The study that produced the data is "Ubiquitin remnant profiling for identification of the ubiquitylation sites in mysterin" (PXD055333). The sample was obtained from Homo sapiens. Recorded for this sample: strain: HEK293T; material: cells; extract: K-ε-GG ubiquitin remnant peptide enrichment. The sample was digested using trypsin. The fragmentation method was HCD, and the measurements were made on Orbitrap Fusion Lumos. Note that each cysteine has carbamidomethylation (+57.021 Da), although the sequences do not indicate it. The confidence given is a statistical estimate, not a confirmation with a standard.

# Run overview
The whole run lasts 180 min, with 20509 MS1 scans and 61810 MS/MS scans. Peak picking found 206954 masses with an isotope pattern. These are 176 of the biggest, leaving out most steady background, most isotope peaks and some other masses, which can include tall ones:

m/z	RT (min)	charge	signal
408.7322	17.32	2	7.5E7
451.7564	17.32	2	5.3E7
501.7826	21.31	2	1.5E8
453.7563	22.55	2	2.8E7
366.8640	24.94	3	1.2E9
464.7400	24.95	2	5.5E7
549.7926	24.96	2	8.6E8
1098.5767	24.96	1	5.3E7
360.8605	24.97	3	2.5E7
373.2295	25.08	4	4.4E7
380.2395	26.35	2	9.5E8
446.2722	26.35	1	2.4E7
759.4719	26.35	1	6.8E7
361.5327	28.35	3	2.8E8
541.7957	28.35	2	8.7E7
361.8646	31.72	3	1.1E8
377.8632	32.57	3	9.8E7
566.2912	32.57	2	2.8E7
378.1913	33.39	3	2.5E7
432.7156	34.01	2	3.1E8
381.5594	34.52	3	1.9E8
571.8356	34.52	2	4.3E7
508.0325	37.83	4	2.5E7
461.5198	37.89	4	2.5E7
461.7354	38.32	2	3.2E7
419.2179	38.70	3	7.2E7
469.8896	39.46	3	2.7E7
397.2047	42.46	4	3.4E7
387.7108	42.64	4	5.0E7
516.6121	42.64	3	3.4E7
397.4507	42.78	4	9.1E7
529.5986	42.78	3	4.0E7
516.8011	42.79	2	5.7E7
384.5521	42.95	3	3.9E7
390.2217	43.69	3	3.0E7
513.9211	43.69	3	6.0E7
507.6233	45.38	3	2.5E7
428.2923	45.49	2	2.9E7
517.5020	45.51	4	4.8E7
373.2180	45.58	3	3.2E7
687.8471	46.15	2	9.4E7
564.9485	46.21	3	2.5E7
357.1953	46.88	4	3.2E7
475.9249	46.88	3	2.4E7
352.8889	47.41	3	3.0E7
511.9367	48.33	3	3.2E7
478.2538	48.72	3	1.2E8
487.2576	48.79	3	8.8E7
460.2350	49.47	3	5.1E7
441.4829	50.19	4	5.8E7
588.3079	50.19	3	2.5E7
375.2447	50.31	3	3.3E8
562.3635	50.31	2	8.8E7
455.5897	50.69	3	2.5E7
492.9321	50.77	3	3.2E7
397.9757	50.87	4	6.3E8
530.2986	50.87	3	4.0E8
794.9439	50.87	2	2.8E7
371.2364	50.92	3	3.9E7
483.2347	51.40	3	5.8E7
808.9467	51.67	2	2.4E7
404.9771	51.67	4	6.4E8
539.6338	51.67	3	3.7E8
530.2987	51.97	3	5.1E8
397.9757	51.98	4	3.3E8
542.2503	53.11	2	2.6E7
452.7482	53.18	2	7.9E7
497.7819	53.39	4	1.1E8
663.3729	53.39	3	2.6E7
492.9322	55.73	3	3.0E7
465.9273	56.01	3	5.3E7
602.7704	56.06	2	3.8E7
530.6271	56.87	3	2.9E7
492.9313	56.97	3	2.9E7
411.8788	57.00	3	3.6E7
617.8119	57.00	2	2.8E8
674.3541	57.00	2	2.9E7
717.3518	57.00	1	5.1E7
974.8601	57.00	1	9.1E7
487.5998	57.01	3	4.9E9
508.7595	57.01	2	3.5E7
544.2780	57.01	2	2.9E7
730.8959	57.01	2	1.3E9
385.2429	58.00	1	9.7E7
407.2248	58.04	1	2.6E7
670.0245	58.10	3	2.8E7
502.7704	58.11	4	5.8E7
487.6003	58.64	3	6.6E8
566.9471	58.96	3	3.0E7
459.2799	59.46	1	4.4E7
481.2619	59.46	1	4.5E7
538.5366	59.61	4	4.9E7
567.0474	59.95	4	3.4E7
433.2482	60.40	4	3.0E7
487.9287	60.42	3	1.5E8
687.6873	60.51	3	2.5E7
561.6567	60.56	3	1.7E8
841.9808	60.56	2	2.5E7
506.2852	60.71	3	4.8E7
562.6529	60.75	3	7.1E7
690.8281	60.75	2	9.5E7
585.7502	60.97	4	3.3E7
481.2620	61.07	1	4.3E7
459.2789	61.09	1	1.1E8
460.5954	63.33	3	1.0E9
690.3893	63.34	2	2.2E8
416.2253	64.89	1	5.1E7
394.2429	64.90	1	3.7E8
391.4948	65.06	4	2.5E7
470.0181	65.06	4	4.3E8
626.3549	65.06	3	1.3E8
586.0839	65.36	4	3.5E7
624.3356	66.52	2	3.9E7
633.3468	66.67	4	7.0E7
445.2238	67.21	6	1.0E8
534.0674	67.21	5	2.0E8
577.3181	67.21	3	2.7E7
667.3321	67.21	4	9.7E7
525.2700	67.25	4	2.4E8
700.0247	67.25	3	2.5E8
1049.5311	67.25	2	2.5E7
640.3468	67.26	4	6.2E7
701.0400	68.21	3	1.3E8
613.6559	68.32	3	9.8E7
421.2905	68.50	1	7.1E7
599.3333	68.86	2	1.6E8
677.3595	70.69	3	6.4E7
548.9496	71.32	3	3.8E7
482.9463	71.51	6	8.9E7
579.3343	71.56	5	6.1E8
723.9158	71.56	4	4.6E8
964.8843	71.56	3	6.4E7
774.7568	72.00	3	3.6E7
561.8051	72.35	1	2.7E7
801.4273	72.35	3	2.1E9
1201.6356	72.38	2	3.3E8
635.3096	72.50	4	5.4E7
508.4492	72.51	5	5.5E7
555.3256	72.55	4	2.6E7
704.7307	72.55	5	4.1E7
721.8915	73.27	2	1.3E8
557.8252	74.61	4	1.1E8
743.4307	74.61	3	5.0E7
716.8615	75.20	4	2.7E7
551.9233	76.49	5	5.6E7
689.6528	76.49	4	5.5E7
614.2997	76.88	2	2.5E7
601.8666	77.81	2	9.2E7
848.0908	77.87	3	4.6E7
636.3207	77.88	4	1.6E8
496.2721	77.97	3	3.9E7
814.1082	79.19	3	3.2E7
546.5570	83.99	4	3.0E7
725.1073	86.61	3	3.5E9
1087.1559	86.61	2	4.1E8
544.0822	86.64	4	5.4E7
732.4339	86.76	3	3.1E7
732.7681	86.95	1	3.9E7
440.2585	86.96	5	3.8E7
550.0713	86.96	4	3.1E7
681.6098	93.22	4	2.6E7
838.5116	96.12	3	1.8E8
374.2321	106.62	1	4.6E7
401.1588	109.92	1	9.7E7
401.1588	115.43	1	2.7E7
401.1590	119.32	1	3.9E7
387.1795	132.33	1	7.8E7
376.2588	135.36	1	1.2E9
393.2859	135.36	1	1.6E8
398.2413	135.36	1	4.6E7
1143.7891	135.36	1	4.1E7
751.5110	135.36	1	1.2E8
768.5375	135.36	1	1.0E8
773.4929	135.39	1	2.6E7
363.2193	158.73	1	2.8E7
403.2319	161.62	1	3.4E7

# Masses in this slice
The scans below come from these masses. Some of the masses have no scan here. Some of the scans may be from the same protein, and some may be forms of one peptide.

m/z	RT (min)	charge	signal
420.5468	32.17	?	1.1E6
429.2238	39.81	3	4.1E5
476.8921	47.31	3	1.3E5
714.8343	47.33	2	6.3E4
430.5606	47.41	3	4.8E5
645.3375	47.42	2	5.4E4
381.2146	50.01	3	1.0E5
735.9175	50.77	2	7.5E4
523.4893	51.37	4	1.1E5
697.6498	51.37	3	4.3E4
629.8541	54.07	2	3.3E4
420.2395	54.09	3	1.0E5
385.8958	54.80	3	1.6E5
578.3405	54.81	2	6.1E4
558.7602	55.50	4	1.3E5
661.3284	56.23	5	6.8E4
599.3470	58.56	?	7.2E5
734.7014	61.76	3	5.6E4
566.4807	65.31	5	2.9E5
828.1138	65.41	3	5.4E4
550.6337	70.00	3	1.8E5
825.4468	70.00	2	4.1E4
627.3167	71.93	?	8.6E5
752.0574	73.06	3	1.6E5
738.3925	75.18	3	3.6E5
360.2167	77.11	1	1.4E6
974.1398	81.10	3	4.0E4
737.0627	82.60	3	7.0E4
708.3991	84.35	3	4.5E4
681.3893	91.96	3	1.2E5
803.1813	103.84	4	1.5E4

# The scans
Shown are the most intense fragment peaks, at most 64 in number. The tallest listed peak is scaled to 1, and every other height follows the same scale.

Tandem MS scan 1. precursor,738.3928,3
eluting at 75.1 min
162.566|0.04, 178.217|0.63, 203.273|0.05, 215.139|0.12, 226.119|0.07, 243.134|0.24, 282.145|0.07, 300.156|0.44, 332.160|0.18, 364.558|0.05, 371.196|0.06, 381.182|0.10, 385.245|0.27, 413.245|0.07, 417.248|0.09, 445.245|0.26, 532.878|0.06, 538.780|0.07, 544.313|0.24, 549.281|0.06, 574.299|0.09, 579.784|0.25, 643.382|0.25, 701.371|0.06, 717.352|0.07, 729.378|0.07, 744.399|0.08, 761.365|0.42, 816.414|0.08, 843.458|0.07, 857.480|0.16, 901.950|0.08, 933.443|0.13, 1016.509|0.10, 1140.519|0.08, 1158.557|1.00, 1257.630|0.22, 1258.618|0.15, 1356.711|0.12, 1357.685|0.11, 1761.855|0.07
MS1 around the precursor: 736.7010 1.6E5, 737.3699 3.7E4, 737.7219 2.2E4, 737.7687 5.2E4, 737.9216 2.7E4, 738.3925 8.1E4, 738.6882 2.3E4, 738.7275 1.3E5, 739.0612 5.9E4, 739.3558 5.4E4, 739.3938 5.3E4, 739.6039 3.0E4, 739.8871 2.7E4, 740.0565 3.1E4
Best match: LEGIPAYIVVPQTAPDCK(+114.04)K, probable, 95%
From: Serine racemase (SRR, Q9GZT4)
Ions assigned: {"215.139": "a2", "226.119": "int. PQ", "243.134": "b2", "282.145": "b3-H2O", "300.156": "b3", "332.160": "int. PAY", "381.182": "y5²⁺", "385.245": "a4", "413.245": "b4", "445.245": "int. IPAY", "544.313": "int. PAYIV", "549.281": "y3", "579.784": "y9²⁺", "643.382": "int. PAYIVV", "744.399": "b7", "761.365": "y5", "857.480": "b8", "933.443": "y7", "1158.557": "y9", "1257.630": "y10", "1356.711": "y11"}

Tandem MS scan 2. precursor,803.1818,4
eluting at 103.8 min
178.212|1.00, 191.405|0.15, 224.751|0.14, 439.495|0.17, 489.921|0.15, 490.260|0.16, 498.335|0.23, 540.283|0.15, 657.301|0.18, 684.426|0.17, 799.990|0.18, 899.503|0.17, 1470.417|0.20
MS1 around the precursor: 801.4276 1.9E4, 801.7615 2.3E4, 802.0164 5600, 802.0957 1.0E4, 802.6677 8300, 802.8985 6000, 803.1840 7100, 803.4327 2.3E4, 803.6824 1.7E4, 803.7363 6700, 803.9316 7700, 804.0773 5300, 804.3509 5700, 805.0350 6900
Best match: LMPNLYPPETIADGVK(+114.04)SSIGLNTWPIIR, uncertain, 60%
From: Serine racemase (SRR, Q9GZT4), if the peptide is right
Ions assigned: {"498.335": "y4", "684.426": "y5", "899.503": "y7"}

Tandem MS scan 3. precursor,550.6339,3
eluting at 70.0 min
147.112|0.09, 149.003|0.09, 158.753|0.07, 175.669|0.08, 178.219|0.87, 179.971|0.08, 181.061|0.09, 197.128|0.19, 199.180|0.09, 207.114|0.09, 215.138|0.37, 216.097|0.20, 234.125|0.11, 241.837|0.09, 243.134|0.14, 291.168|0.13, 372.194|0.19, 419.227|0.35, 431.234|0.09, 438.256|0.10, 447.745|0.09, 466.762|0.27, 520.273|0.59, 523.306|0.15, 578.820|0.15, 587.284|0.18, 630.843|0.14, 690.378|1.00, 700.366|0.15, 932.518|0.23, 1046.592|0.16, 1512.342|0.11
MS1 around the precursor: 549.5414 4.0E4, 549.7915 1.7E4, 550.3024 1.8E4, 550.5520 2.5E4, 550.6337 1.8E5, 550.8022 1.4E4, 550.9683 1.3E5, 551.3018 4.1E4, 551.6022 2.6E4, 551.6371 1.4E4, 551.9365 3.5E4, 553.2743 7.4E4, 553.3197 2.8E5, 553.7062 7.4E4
Best match: ELFSQIK(+114.04)GLTGASGK, secure, 99%
From: Thiol S-methyltransferase TMT1B (TMT1B, Q6UX53)
Ions assigned: {"147.112": "y1", "215.138": "a2", "216.097": "int. SQ", "243.134": "b2", "291.168": "y3", "372.194": "b3-H2O", "419.227": "y5", "466.762": "y9²⁺", "520.273": "y6", "523.306": "y10²⁺", "578.820": "y11-NH3²⁺", "587.284": "b5-H2O", "630.843": "y12²⁺", "690.378": "y8", "700.366": "b6-H2O", "932.518": "y9"}

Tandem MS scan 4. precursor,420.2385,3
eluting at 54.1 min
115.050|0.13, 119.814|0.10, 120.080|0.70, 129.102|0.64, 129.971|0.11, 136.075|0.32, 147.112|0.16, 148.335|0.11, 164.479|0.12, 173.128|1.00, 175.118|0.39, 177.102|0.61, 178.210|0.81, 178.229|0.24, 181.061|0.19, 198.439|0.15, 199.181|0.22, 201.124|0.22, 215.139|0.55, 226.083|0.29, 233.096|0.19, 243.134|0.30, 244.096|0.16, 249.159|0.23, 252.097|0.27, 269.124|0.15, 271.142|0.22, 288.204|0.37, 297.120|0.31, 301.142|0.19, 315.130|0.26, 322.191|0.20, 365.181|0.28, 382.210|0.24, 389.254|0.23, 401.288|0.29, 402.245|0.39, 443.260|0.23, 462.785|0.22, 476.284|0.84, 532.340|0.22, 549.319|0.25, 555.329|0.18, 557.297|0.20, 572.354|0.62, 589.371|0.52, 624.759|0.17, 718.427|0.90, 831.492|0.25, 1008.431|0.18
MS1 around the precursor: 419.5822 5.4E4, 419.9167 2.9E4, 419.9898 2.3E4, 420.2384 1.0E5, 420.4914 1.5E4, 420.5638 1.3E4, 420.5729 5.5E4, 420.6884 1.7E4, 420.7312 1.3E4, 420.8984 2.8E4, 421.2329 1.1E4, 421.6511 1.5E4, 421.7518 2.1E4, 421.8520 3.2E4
Best match: ENALLELSK(+114.04)K, secure, 99%
From: CCR4-NOT transcription complex subunit 9 (CNOT9, Q92600)
Ions assigned: {"129.102": "y1-H2O", "147.112": "y1", "226.083": "b2-H2O", "244.096": "b2", "297.120": "b3-H2O", "315.130": "b3", "389.254": "y2", "476.284": "y3", "589.371": "y4", "831.492": "y6"}

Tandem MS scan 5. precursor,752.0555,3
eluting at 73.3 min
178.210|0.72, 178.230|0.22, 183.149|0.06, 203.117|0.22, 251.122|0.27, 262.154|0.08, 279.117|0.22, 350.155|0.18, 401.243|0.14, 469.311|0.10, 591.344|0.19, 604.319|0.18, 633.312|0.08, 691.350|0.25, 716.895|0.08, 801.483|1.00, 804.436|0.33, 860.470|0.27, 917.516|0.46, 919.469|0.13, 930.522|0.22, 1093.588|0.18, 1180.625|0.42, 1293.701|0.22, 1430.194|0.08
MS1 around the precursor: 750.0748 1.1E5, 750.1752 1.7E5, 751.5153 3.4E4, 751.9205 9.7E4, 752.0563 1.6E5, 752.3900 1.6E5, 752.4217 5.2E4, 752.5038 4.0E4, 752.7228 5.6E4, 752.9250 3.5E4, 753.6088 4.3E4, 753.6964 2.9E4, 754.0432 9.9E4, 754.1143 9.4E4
Best match: FMAANPSK(+114.04)ISYEPITTTLR, secure, 99%
From: Sodium channel protein type 5 subunit alpha (SCN5A, Q14524)
Ions assigned: {"251.122": "a2", "279.117": "b2", "350.155": "b3", "401.243": "y7²⁺", "591.344": "y5", "801.483": "y7", "860.470": "y14²⁺", "930.522": "y8", "1093.588": "y9", "1180.625": "y10", "1293.701": "y11"}

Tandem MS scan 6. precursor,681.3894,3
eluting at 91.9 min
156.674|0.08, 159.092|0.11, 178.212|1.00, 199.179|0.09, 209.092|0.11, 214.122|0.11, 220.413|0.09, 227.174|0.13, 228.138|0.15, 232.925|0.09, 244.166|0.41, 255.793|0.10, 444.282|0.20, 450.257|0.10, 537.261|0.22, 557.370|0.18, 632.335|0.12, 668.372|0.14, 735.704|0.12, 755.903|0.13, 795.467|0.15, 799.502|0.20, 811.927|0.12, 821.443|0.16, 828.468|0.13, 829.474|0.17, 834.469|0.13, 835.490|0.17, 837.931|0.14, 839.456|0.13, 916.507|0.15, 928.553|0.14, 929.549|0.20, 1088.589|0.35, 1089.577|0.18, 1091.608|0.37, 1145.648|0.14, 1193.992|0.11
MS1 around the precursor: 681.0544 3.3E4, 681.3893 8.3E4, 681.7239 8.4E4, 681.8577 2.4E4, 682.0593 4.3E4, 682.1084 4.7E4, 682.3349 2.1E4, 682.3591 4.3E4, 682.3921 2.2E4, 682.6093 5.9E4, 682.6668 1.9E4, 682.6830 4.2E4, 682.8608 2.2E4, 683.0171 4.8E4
Best match: EPLNTIGLIYEK(+114.04)ISLPK, probable, 90%
From: Serine/threonine-protein kinase TBK1 (TBK1, Q9UHD2)
Ions assigned: {"209.092": "b2-H2O", "244.166": "y2", "444.282": "y4", "537.261": "b5-H2O", "557.370": "y5", "668.372": "b6", "799.502": "y6", "821.443": "b8-NH3", "834.469": "b14-H2O²⁺", "928.553": "y7", "1091.608": "y8"}

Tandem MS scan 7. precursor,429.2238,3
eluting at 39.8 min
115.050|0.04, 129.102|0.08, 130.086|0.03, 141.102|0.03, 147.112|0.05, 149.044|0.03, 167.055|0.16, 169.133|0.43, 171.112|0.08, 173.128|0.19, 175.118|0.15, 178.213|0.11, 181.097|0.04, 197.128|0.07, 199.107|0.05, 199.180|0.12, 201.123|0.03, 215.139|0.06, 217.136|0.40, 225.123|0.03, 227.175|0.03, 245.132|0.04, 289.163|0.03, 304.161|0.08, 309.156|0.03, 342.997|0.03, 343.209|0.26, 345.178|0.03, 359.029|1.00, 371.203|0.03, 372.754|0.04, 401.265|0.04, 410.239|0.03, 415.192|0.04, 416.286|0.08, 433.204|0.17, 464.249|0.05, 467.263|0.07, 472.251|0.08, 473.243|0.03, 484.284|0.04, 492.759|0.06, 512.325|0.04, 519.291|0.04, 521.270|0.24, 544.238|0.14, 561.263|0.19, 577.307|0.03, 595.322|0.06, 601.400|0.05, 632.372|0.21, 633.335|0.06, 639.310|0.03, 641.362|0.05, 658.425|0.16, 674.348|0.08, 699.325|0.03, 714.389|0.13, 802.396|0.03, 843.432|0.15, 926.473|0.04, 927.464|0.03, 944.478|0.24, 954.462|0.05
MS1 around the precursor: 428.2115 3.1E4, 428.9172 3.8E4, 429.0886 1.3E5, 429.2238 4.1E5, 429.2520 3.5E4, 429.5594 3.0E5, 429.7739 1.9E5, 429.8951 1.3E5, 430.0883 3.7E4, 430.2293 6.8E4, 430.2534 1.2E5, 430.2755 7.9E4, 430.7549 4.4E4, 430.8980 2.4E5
Best match: IMPTEK(+114.04)EPAR, secure, 99%
From: Sodium-coupled neutral amino acid transporter 3 (SLC38A3, Q99624)
Ions assigned: {"175.118": "y1", "217.136": "a2", "245.132": "b2", "343.209": "y3", "472.251": "y4", "521.270": "y8²⁺", "714.389": "y5", "843.432": "y6", "926.473": "y7-H2O", "944.478": "y7"}

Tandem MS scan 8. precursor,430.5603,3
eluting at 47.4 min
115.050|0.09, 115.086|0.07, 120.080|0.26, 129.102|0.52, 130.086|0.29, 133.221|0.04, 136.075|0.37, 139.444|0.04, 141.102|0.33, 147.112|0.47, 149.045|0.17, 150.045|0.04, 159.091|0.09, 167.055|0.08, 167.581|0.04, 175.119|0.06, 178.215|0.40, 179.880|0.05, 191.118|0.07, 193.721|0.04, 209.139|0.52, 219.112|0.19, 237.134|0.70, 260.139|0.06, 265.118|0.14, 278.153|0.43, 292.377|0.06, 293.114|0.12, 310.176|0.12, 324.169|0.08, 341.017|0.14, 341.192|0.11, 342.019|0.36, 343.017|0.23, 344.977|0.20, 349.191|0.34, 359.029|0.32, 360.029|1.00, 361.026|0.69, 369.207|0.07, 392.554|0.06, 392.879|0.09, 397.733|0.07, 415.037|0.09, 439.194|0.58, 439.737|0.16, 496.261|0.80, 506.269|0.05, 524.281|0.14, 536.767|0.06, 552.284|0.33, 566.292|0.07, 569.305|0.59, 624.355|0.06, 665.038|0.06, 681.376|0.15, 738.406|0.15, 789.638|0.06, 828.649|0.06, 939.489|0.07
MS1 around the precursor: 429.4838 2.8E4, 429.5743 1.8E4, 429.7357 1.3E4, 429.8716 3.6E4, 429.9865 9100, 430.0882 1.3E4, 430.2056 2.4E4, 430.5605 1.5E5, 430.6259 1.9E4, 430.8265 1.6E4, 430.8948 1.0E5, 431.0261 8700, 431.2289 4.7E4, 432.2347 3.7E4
Best match: HVSDLK(+114.04)FAMK, secure, 99%
From: Dihydroxyacetone phosphate acyltransferase (GNPAT, O15228)
Ions assigned: {"120.080": "imm F", "129.102": "y1-H2O", "130.086": "y1-NH3", "147.112": "y1", "209.139": "a2", "237.134": "b2", "278.153": "y2", "324.169": "b3", "349.191": "y3", "439.194": "b4", "496.261": "y4", "524.281": "a5", "552.284": "b5", "738.406": "y5"}

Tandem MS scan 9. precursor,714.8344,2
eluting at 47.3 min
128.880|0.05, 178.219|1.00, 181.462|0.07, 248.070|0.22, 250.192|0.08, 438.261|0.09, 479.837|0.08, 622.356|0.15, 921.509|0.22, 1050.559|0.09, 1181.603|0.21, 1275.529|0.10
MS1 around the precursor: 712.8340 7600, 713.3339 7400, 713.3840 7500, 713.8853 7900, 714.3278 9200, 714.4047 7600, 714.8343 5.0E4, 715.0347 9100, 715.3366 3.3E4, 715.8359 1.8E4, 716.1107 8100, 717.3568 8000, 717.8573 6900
Best match: SCMEGK(+114.04)SFLQK, probable, 90%
From: Sodium-coupled neutral amino acid transporter 3 (SLC38A3, Q99624)
Ions assigned: {"248.070": "b2", "622.356": "y5", "921.509": "y7", "1050.559": "y8", "1181.603": "y9"}

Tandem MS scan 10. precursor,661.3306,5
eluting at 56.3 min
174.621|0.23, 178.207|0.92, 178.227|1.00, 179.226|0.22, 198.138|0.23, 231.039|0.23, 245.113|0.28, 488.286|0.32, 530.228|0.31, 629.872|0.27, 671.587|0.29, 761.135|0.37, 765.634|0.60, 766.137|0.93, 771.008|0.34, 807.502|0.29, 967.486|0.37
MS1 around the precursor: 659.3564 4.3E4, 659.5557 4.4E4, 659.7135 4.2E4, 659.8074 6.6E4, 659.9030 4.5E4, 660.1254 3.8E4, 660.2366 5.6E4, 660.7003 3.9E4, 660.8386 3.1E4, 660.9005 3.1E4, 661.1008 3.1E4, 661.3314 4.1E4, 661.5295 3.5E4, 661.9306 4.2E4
Best match: no reliable match

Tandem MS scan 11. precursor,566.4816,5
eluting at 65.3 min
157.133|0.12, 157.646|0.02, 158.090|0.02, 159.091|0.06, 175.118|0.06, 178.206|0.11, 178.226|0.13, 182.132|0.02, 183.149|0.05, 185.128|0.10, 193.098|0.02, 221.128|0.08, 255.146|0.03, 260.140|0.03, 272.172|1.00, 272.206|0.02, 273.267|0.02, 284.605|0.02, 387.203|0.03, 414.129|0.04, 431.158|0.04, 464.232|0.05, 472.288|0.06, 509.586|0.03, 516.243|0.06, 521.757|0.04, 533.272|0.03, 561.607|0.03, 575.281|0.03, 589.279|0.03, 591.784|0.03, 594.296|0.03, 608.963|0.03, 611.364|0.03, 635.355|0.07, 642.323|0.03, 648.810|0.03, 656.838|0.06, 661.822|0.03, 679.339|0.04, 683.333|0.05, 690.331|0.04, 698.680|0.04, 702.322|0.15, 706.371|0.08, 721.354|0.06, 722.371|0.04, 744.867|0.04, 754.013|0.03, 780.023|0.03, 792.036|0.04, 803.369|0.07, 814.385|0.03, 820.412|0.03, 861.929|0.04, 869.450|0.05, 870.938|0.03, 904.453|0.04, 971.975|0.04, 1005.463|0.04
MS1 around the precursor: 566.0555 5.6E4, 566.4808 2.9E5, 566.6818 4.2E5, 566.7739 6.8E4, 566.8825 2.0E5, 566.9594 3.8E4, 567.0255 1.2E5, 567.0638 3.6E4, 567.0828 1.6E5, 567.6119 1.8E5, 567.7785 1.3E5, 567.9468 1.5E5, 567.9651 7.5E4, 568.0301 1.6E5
Best match: IAPN(+0.98)GRPFFIDHNTK(+114.04)TTTWEDPR, favoured, 70% / IAPNGRPFFIDHN(+0.98)TK(+114.04)TTTWEDPR, outside chance, 15%
From: E3 ubiquitin-protein ligase NEDD4-like (NEDD4L, Q96PU5)
Ions assigned, assuming the first: {"157.133": "a2", "158.090": "y1-NH3", "159.091": "imm W", "175.118": "y1", "185.128": "b2", "255.146": "y2-NH3", "272.172": "y2", "387.203": "y3", "431.158": "int. WED", "516.243": "y4", "642.323": "b16³⁺", "702.322": "y5", "803.369": "y6", "1005.463": "y8"}

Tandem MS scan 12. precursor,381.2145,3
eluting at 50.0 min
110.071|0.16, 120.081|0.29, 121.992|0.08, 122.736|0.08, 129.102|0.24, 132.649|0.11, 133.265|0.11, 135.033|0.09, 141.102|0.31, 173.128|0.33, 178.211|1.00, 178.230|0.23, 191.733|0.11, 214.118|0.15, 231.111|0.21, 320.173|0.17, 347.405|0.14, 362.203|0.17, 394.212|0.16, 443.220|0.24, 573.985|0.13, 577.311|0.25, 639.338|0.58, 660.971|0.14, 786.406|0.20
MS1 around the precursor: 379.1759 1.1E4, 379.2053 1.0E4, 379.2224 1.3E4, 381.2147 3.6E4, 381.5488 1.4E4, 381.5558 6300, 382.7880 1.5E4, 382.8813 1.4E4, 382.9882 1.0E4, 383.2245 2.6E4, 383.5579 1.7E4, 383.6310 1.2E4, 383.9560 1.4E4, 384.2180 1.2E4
Best match: LK(+114.04)FPVHMR, probable, 90%
From: E3 ubiquitin-protein ligase NEDD4-like (NEDD4L, Q96PU5)
Ions assigned: {"110.071": "imm H", "120.081": "imm F", "320.173": "y5²⁺", "443.220": "y3", "639.338": "y5", "786.406": "y6"}

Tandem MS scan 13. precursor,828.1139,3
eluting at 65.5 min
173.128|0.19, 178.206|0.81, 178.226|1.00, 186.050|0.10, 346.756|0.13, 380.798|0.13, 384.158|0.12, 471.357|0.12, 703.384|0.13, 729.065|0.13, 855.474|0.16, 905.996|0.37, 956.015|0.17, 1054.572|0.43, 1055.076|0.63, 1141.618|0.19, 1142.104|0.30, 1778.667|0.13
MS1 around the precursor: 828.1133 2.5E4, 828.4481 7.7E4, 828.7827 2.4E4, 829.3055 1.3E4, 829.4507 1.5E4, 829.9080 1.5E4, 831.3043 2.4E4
Best match: SLSSPTVTLSAPLEGAK(+114.04)DSPVRR, uncertain, 60%
From: E3 ubiquitin-protein ligase NEDD4-like (NEDD4L, Q96PU5), if the peptide is right
Ions assigned: {"173.128": "a2", "855.474": "y15²⁺", "905.996": "y16²⁺", "1054.572": "y19²⁺", "1055.076": "y19²⁺ iso1", "1141.618": "b12"}

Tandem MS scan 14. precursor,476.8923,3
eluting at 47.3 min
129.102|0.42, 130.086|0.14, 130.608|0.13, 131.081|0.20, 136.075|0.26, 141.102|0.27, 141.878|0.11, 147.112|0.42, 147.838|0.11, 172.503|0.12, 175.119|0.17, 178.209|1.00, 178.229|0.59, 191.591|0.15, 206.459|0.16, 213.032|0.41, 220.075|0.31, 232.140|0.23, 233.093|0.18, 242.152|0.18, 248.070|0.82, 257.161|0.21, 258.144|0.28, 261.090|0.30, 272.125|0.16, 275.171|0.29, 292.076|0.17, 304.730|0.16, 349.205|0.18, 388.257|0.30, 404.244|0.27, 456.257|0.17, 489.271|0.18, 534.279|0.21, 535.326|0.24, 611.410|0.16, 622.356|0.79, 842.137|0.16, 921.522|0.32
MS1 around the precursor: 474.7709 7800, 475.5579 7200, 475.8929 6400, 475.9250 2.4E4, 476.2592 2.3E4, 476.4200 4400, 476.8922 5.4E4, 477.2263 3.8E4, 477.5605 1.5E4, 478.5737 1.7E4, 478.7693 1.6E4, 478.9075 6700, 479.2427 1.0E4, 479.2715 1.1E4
Same neutral mass as scan 9, in a different charge state and at about the same time. The peaks in common include scan 9's b2, y5 and y7.
Best match: SCMEGK(+114.04)SFLQK, secure, 99%
From: Sodium-coupled neutral amino acid transporter 3 (SLC38A3, Q99624)
Ions assigned: {"129.102": "y1-H2O", "130.086": "y1-NH3", "147.112": "y1", "220.075": "a2", "248.070": "b2", "257.161": "y2-H2O", "258.144": "y2-NH3", "275.171": "y2", "388.257": "y3", "535.326": "y4", "622.356": "y5", "921.522": "y7"}

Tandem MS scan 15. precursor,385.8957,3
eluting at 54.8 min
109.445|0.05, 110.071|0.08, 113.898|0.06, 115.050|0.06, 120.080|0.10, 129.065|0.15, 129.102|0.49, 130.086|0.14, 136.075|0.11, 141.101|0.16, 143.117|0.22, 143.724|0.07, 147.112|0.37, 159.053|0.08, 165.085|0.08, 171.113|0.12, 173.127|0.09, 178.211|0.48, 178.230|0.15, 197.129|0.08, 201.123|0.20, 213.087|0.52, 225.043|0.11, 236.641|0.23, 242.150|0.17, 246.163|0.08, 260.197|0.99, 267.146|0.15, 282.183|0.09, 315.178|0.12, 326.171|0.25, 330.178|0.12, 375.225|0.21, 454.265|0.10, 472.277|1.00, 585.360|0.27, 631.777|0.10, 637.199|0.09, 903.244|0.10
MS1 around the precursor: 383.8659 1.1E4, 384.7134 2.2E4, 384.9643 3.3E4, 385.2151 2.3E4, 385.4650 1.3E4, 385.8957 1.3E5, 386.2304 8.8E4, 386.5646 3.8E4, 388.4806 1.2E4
Best match: AGLSK(+114.04)LPDLK, secure, 99%
From: Mitochondrial import receptor subunit TOM20 homolog (TOMM20, Q15388)
Ions assigned: {"129.065": "b2", "129.102": "y1-H2O", "130.086": "y1-NH3", "143.117": "int. GL-CO", "147.112": "y1", "171.113": "int. GL", "173.127": "int. LS-CO", "201.123": "int. LS", "213.087": "int. PD", "236.641": "y4²⁺", "242.150": "b3", "260.197": "y2", "326.171": "int. LPD", "330.178": "int. SK(+114.04)", "375.225": "y3", "454.265": "y4-H2O", "472.277": "y4", "585.360": "y5"}

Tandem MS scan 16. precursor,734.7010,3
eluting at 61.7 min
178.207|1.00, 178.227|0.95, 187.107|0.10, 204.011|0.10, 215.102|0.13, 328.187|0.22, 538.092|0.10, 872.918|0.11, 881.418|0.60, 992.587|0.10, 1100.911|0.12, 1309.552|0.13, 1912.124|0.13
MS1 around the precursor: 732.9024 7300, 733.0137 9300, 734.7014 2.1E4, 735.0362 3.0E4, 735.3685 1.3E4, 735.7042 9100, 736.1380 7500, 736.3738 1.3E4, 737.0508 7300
Best match: DVLLPLK(+114.04)SGSDSSQADQEAK, uncertain, 60%
From: Ubiquitin-conjugating enzyme E2 J1 (UBE2J1, Q9Y385), if the peptide is right
Ions assigned: {"187.107": "a2", "215.102": "b2", "328.187": "b3", "872.918": "y16-NH3²⁺", "881.418": "y16²⁺", "1309.552": "y13"}

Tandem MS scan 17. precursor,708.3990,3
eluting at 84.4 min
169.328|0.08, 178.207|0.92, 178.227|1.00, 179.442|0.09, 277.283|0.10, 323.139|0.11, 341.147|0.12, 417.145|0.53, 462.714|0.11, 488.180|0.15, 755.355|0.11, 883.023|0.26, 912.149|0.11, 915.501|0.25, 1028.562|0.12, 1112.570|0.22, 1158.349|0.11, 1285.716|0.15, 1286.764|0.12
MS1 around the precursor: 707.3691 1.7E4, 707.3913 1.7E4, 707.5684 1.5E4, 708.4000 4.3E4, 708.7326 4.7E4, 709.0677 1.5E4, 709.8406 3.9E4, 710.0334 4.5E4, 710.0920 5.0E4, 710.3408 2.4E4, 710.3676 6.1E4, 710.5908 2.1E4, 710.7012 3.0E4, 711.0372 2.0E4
Best match: ETQPGLLVASVLGLQK(+114.04)NNK, uncertain, 45% / ETQPGLLVASVLGLQKNNK(+114.04), outside chance, 15%
From: BLOC-2 complex member HPS3 (HPS3, Q969F9), if the peptide is right
Ions assigned, assuming the first: {"341.147": "b3-H2O", "883.023": "y16²⁺", "915.501": "y7", "1285.716": "y11"}

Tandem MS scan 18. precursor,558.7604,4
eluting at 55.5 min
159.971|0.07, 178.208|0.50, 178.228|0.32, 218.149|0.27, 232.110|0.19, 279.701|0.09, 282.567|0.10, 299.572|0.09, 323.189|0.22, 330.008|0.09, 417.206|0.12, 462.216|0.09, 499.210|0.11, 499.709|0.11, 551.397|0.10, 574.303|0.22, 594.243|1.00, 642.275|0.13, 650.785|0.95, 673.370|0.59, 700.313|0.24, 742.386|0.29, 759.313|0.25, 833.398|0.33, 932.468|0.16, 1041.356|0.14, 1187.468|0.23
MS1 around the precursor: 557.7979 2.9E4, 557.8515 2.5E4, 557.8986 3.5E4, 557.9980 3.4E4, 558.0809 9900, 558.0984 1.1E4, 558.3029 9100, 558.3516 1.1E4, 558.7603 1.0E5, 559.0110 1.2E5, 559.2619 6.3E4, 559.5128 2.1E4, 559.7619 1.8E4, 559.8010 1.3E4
Best match: none found

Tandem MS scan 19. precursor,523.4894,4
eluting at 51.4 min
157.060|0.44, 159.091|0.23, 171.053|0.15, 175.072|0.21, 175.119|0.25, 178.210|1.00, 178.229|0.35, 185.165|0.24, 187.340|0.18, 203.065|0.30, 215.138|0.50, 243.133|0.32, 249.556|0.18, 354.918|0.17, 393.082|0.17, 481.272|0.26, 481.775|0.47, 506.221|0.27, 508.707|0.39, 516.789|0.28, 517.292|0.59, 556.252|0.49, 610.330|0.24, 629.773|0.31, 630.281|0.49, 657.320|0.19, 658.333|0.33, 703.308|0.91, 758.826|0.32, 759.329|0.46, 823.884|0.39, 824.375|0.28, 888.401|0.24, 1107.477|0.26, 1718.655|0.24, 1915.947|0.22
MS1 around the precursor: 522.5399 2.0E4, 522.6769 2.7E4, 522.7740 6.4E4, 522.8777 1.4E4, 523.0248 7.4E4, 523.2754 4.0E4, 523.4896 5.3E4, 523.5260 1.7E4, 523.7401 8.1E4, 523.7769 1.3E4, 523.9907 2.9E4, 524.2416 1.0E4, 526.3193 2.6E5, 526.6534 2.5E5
Best match: SDLELQFK(+114.04)CYHHEDR, secure, 99%
From: Zinc finger MIZ domain-containing protein 1 (ZMIZ1, Q9ULJ6)
Ions assigned: {"175.072": "a2", "175.119": "y1", "203.065": "b2", "508.707": "y7²⁺", "556.252": "y4", "629.773": "y8²⁺", "703.308": "y9²⁺", "758.826": "y10-NH3²⁺", "759.329": "y10-NH3²⁺ iso1", "823.884": "y11²⁺", "888.401": "y12²⁺"}

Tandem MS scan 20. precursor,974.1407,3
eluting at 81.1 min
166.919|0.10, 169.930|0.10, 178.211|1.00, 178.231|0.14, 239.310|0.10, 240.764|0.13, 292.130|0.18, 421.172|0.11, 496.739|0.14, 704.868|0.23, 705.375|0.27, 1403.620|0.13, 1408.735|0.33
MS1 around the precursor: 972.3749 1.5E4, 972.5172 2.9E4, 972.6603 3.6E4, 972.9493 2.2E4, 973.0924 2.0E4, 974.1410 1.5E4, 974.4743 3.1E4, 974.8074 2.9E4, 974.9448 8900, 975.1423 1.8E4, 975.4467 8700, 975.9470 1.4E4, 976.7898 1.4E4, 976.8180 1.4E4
Best match: YQEYTNELQETLPQK(+114.04)MFTASSGIK, uncertain, 45% / YQEYTNELQETLPQKMFTASSGIK(+114.04), outside chance, 10%
From: Serine/threonine-protein kinase TBK1 (TBK1, Q9UHD2), if the peptide is right
Ions assigned, assuming the first: {"292.130": "b2", "421.172": "b3", "704.868": "y12²⁺", "705.375": "y12²⁺ iso1", "1408.735": "y12"}

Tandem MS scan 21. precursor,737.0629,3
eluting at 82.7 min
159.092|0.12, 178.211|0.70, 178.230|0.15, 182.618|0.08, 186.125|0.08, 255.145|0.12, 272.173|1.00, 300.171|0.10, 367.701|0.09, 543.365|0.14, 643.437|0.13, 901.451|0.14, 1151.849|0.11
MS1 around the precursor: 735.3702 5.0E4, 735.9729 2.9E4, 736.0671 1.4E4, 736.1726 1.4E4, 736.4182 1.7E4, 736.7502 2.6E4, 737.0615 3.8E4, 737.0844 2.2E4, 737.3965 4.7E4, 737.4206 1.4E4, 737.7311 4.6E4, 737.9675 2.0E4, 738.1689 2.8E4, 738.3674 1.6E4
Best match: WLAQLVK(+114.04)NLQEGQVTDPR, uncertain, 60%
From: CCR4-NOT transcription complex subunit 9 (CNOT9, Q92600), if the peptide is right
Ions assigned: {"159.092": "imm W", "255.145": "y2-NH3", "272.173": "y2", "300.171": "b2", "901.451": "y8"}

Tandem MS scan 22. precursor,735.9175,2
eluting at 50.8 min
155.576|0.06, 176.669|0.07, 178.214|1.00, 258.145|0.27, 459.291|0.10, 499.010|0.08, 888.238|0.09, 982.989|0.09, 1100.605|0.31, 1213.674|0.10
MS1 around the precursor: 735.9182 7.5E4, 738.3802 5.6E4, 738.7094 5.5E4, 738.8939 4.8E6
Best match: SVALGQDK(+114.04)VALQK, probable, 90%
From: Centrosomal protein of 97 kDa (CEP97, Q8IW35)
Ions assigned: {"258.145": "b3", "459.291": "y4", "1100.605": "y9", "1213.674": "y10"}

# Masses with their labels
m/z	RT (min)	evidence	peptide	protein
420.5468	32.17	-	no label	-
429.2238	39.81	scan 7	IMPTEK(+114.04)EPAR	SLC38A3
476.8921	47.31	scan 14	SCMEGK(+114.04)SFLQK	SLC38A3
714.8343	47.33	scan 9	SCMEGK(+114.04)SFLQK	SLC38A3
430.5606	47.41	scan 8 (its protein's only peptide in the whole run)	HVSDLK(+114.04)FAMK	GNPAT (rests on one peptide)
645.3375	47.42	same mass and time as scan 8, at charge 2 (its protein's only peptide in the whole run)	HVSDLK(+114.04)FAMK	GNPAT (rests on one peptide)
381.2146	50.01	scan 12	LK(+114.04)FPVHMR	NEDD4L
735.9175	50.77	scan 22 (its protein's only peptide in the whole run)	SVALGQDK(+114.04)VALQK	CEP97 (rests on one peptide)
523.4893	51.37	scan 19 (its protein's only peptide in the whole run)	SDLELQFK(+114.04)CYHHEDR	ZMIZ1 (rests on one peptide)
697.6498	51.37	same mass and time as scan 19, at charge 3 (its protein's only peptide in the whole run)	SDLELQFK(+114.04)CYHHEDR	ZMIZ1 (rests on one peptide)
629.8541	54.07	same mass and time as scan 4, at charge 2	ENALLELSK(+114.04)K	CNOT9
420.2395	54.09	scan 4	ENALLELSK(+114.04)K	CNOT9
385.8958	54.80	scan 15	AGLSK(+114.04)LPDLK	TOMM20
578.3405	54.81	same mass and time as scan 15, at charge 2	AGLSK(+114.04)LPDLK	TOMM20
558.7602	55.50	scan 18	no label	-
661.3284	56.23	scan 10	no label	-
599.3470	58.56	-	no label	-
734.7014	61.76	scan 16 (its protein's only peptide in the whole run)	DVLLPLK(+114.04)SGSDSSQADQEAK (uncertain)	UBE2J1, if the peptide is right (rests on one peptide)
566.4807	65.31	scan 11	IAPN(+0.98)GRPFFIDHNTK(+114.04)TTTWEDPR (uncertain)	NEDD4L
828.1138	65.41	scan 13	SLSSPTVTLSAPLEGAK(+114.04)DSPVRR (uncertain)	NEDD4L, if the peptide is right
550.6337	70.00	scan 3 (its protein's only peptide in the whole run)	ELFSQIK(+114.04)GLTGASGK	TMT1B (rests on one peptide)
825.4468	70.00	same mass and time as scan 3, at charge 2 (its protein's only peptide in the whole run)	ELFSQIK(+114.04)GLTGASGK	TMT1B (rests on one peptide)
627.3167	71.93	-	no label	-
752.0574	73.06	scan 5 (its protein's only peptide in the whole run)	FMAANPSK(+114.04)ISYEPITTTLR	SCN5A (rests on one peptide)
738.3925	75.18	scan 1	LEGIPAYIVVPQTAPDCK(+114.04)K	SRR
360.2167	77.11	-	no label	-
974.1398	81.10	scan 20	YQEYTNELQETLPQK(+114.04)MFTASSGIK (only a guess)	TBK1, if the peptide is right
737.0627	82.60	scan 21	WLAQLVK(+114.04)NLQEGQVTDPR (uncertain)	CNOT9, if the peptide is right
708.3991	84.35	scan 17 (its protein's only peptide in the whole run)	ETQPGLLVASVLGLQK(+114.04)NNK (only a guess)	HPS3, if the peptide is right (rests on one peptide)
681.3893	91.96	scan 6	EPLNTIGLIYEK(+114.04)ISLPK	TBK1
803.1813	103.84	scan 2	LMPNLYPPETIADGVK(+114.04)SSIGLNTWPIIR (uncertain)	SRR, if the peptide is right

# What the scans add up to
- Scans 7, 9 and 14: 2 peptides of Sodium-coupled neutral amino acid transporter 3 (SLC38A3, Q99624). These scans cover residues 41-51 and 455-464 of its 504 residues.
- Scans 11 and 12: 2 peptides of E3 ubiquitin-protein ligase NEDD4-like (NEDD4L, Q96PU5). These scans cover residues 507-537 of its 975 residues. Scan 13 may belong here too.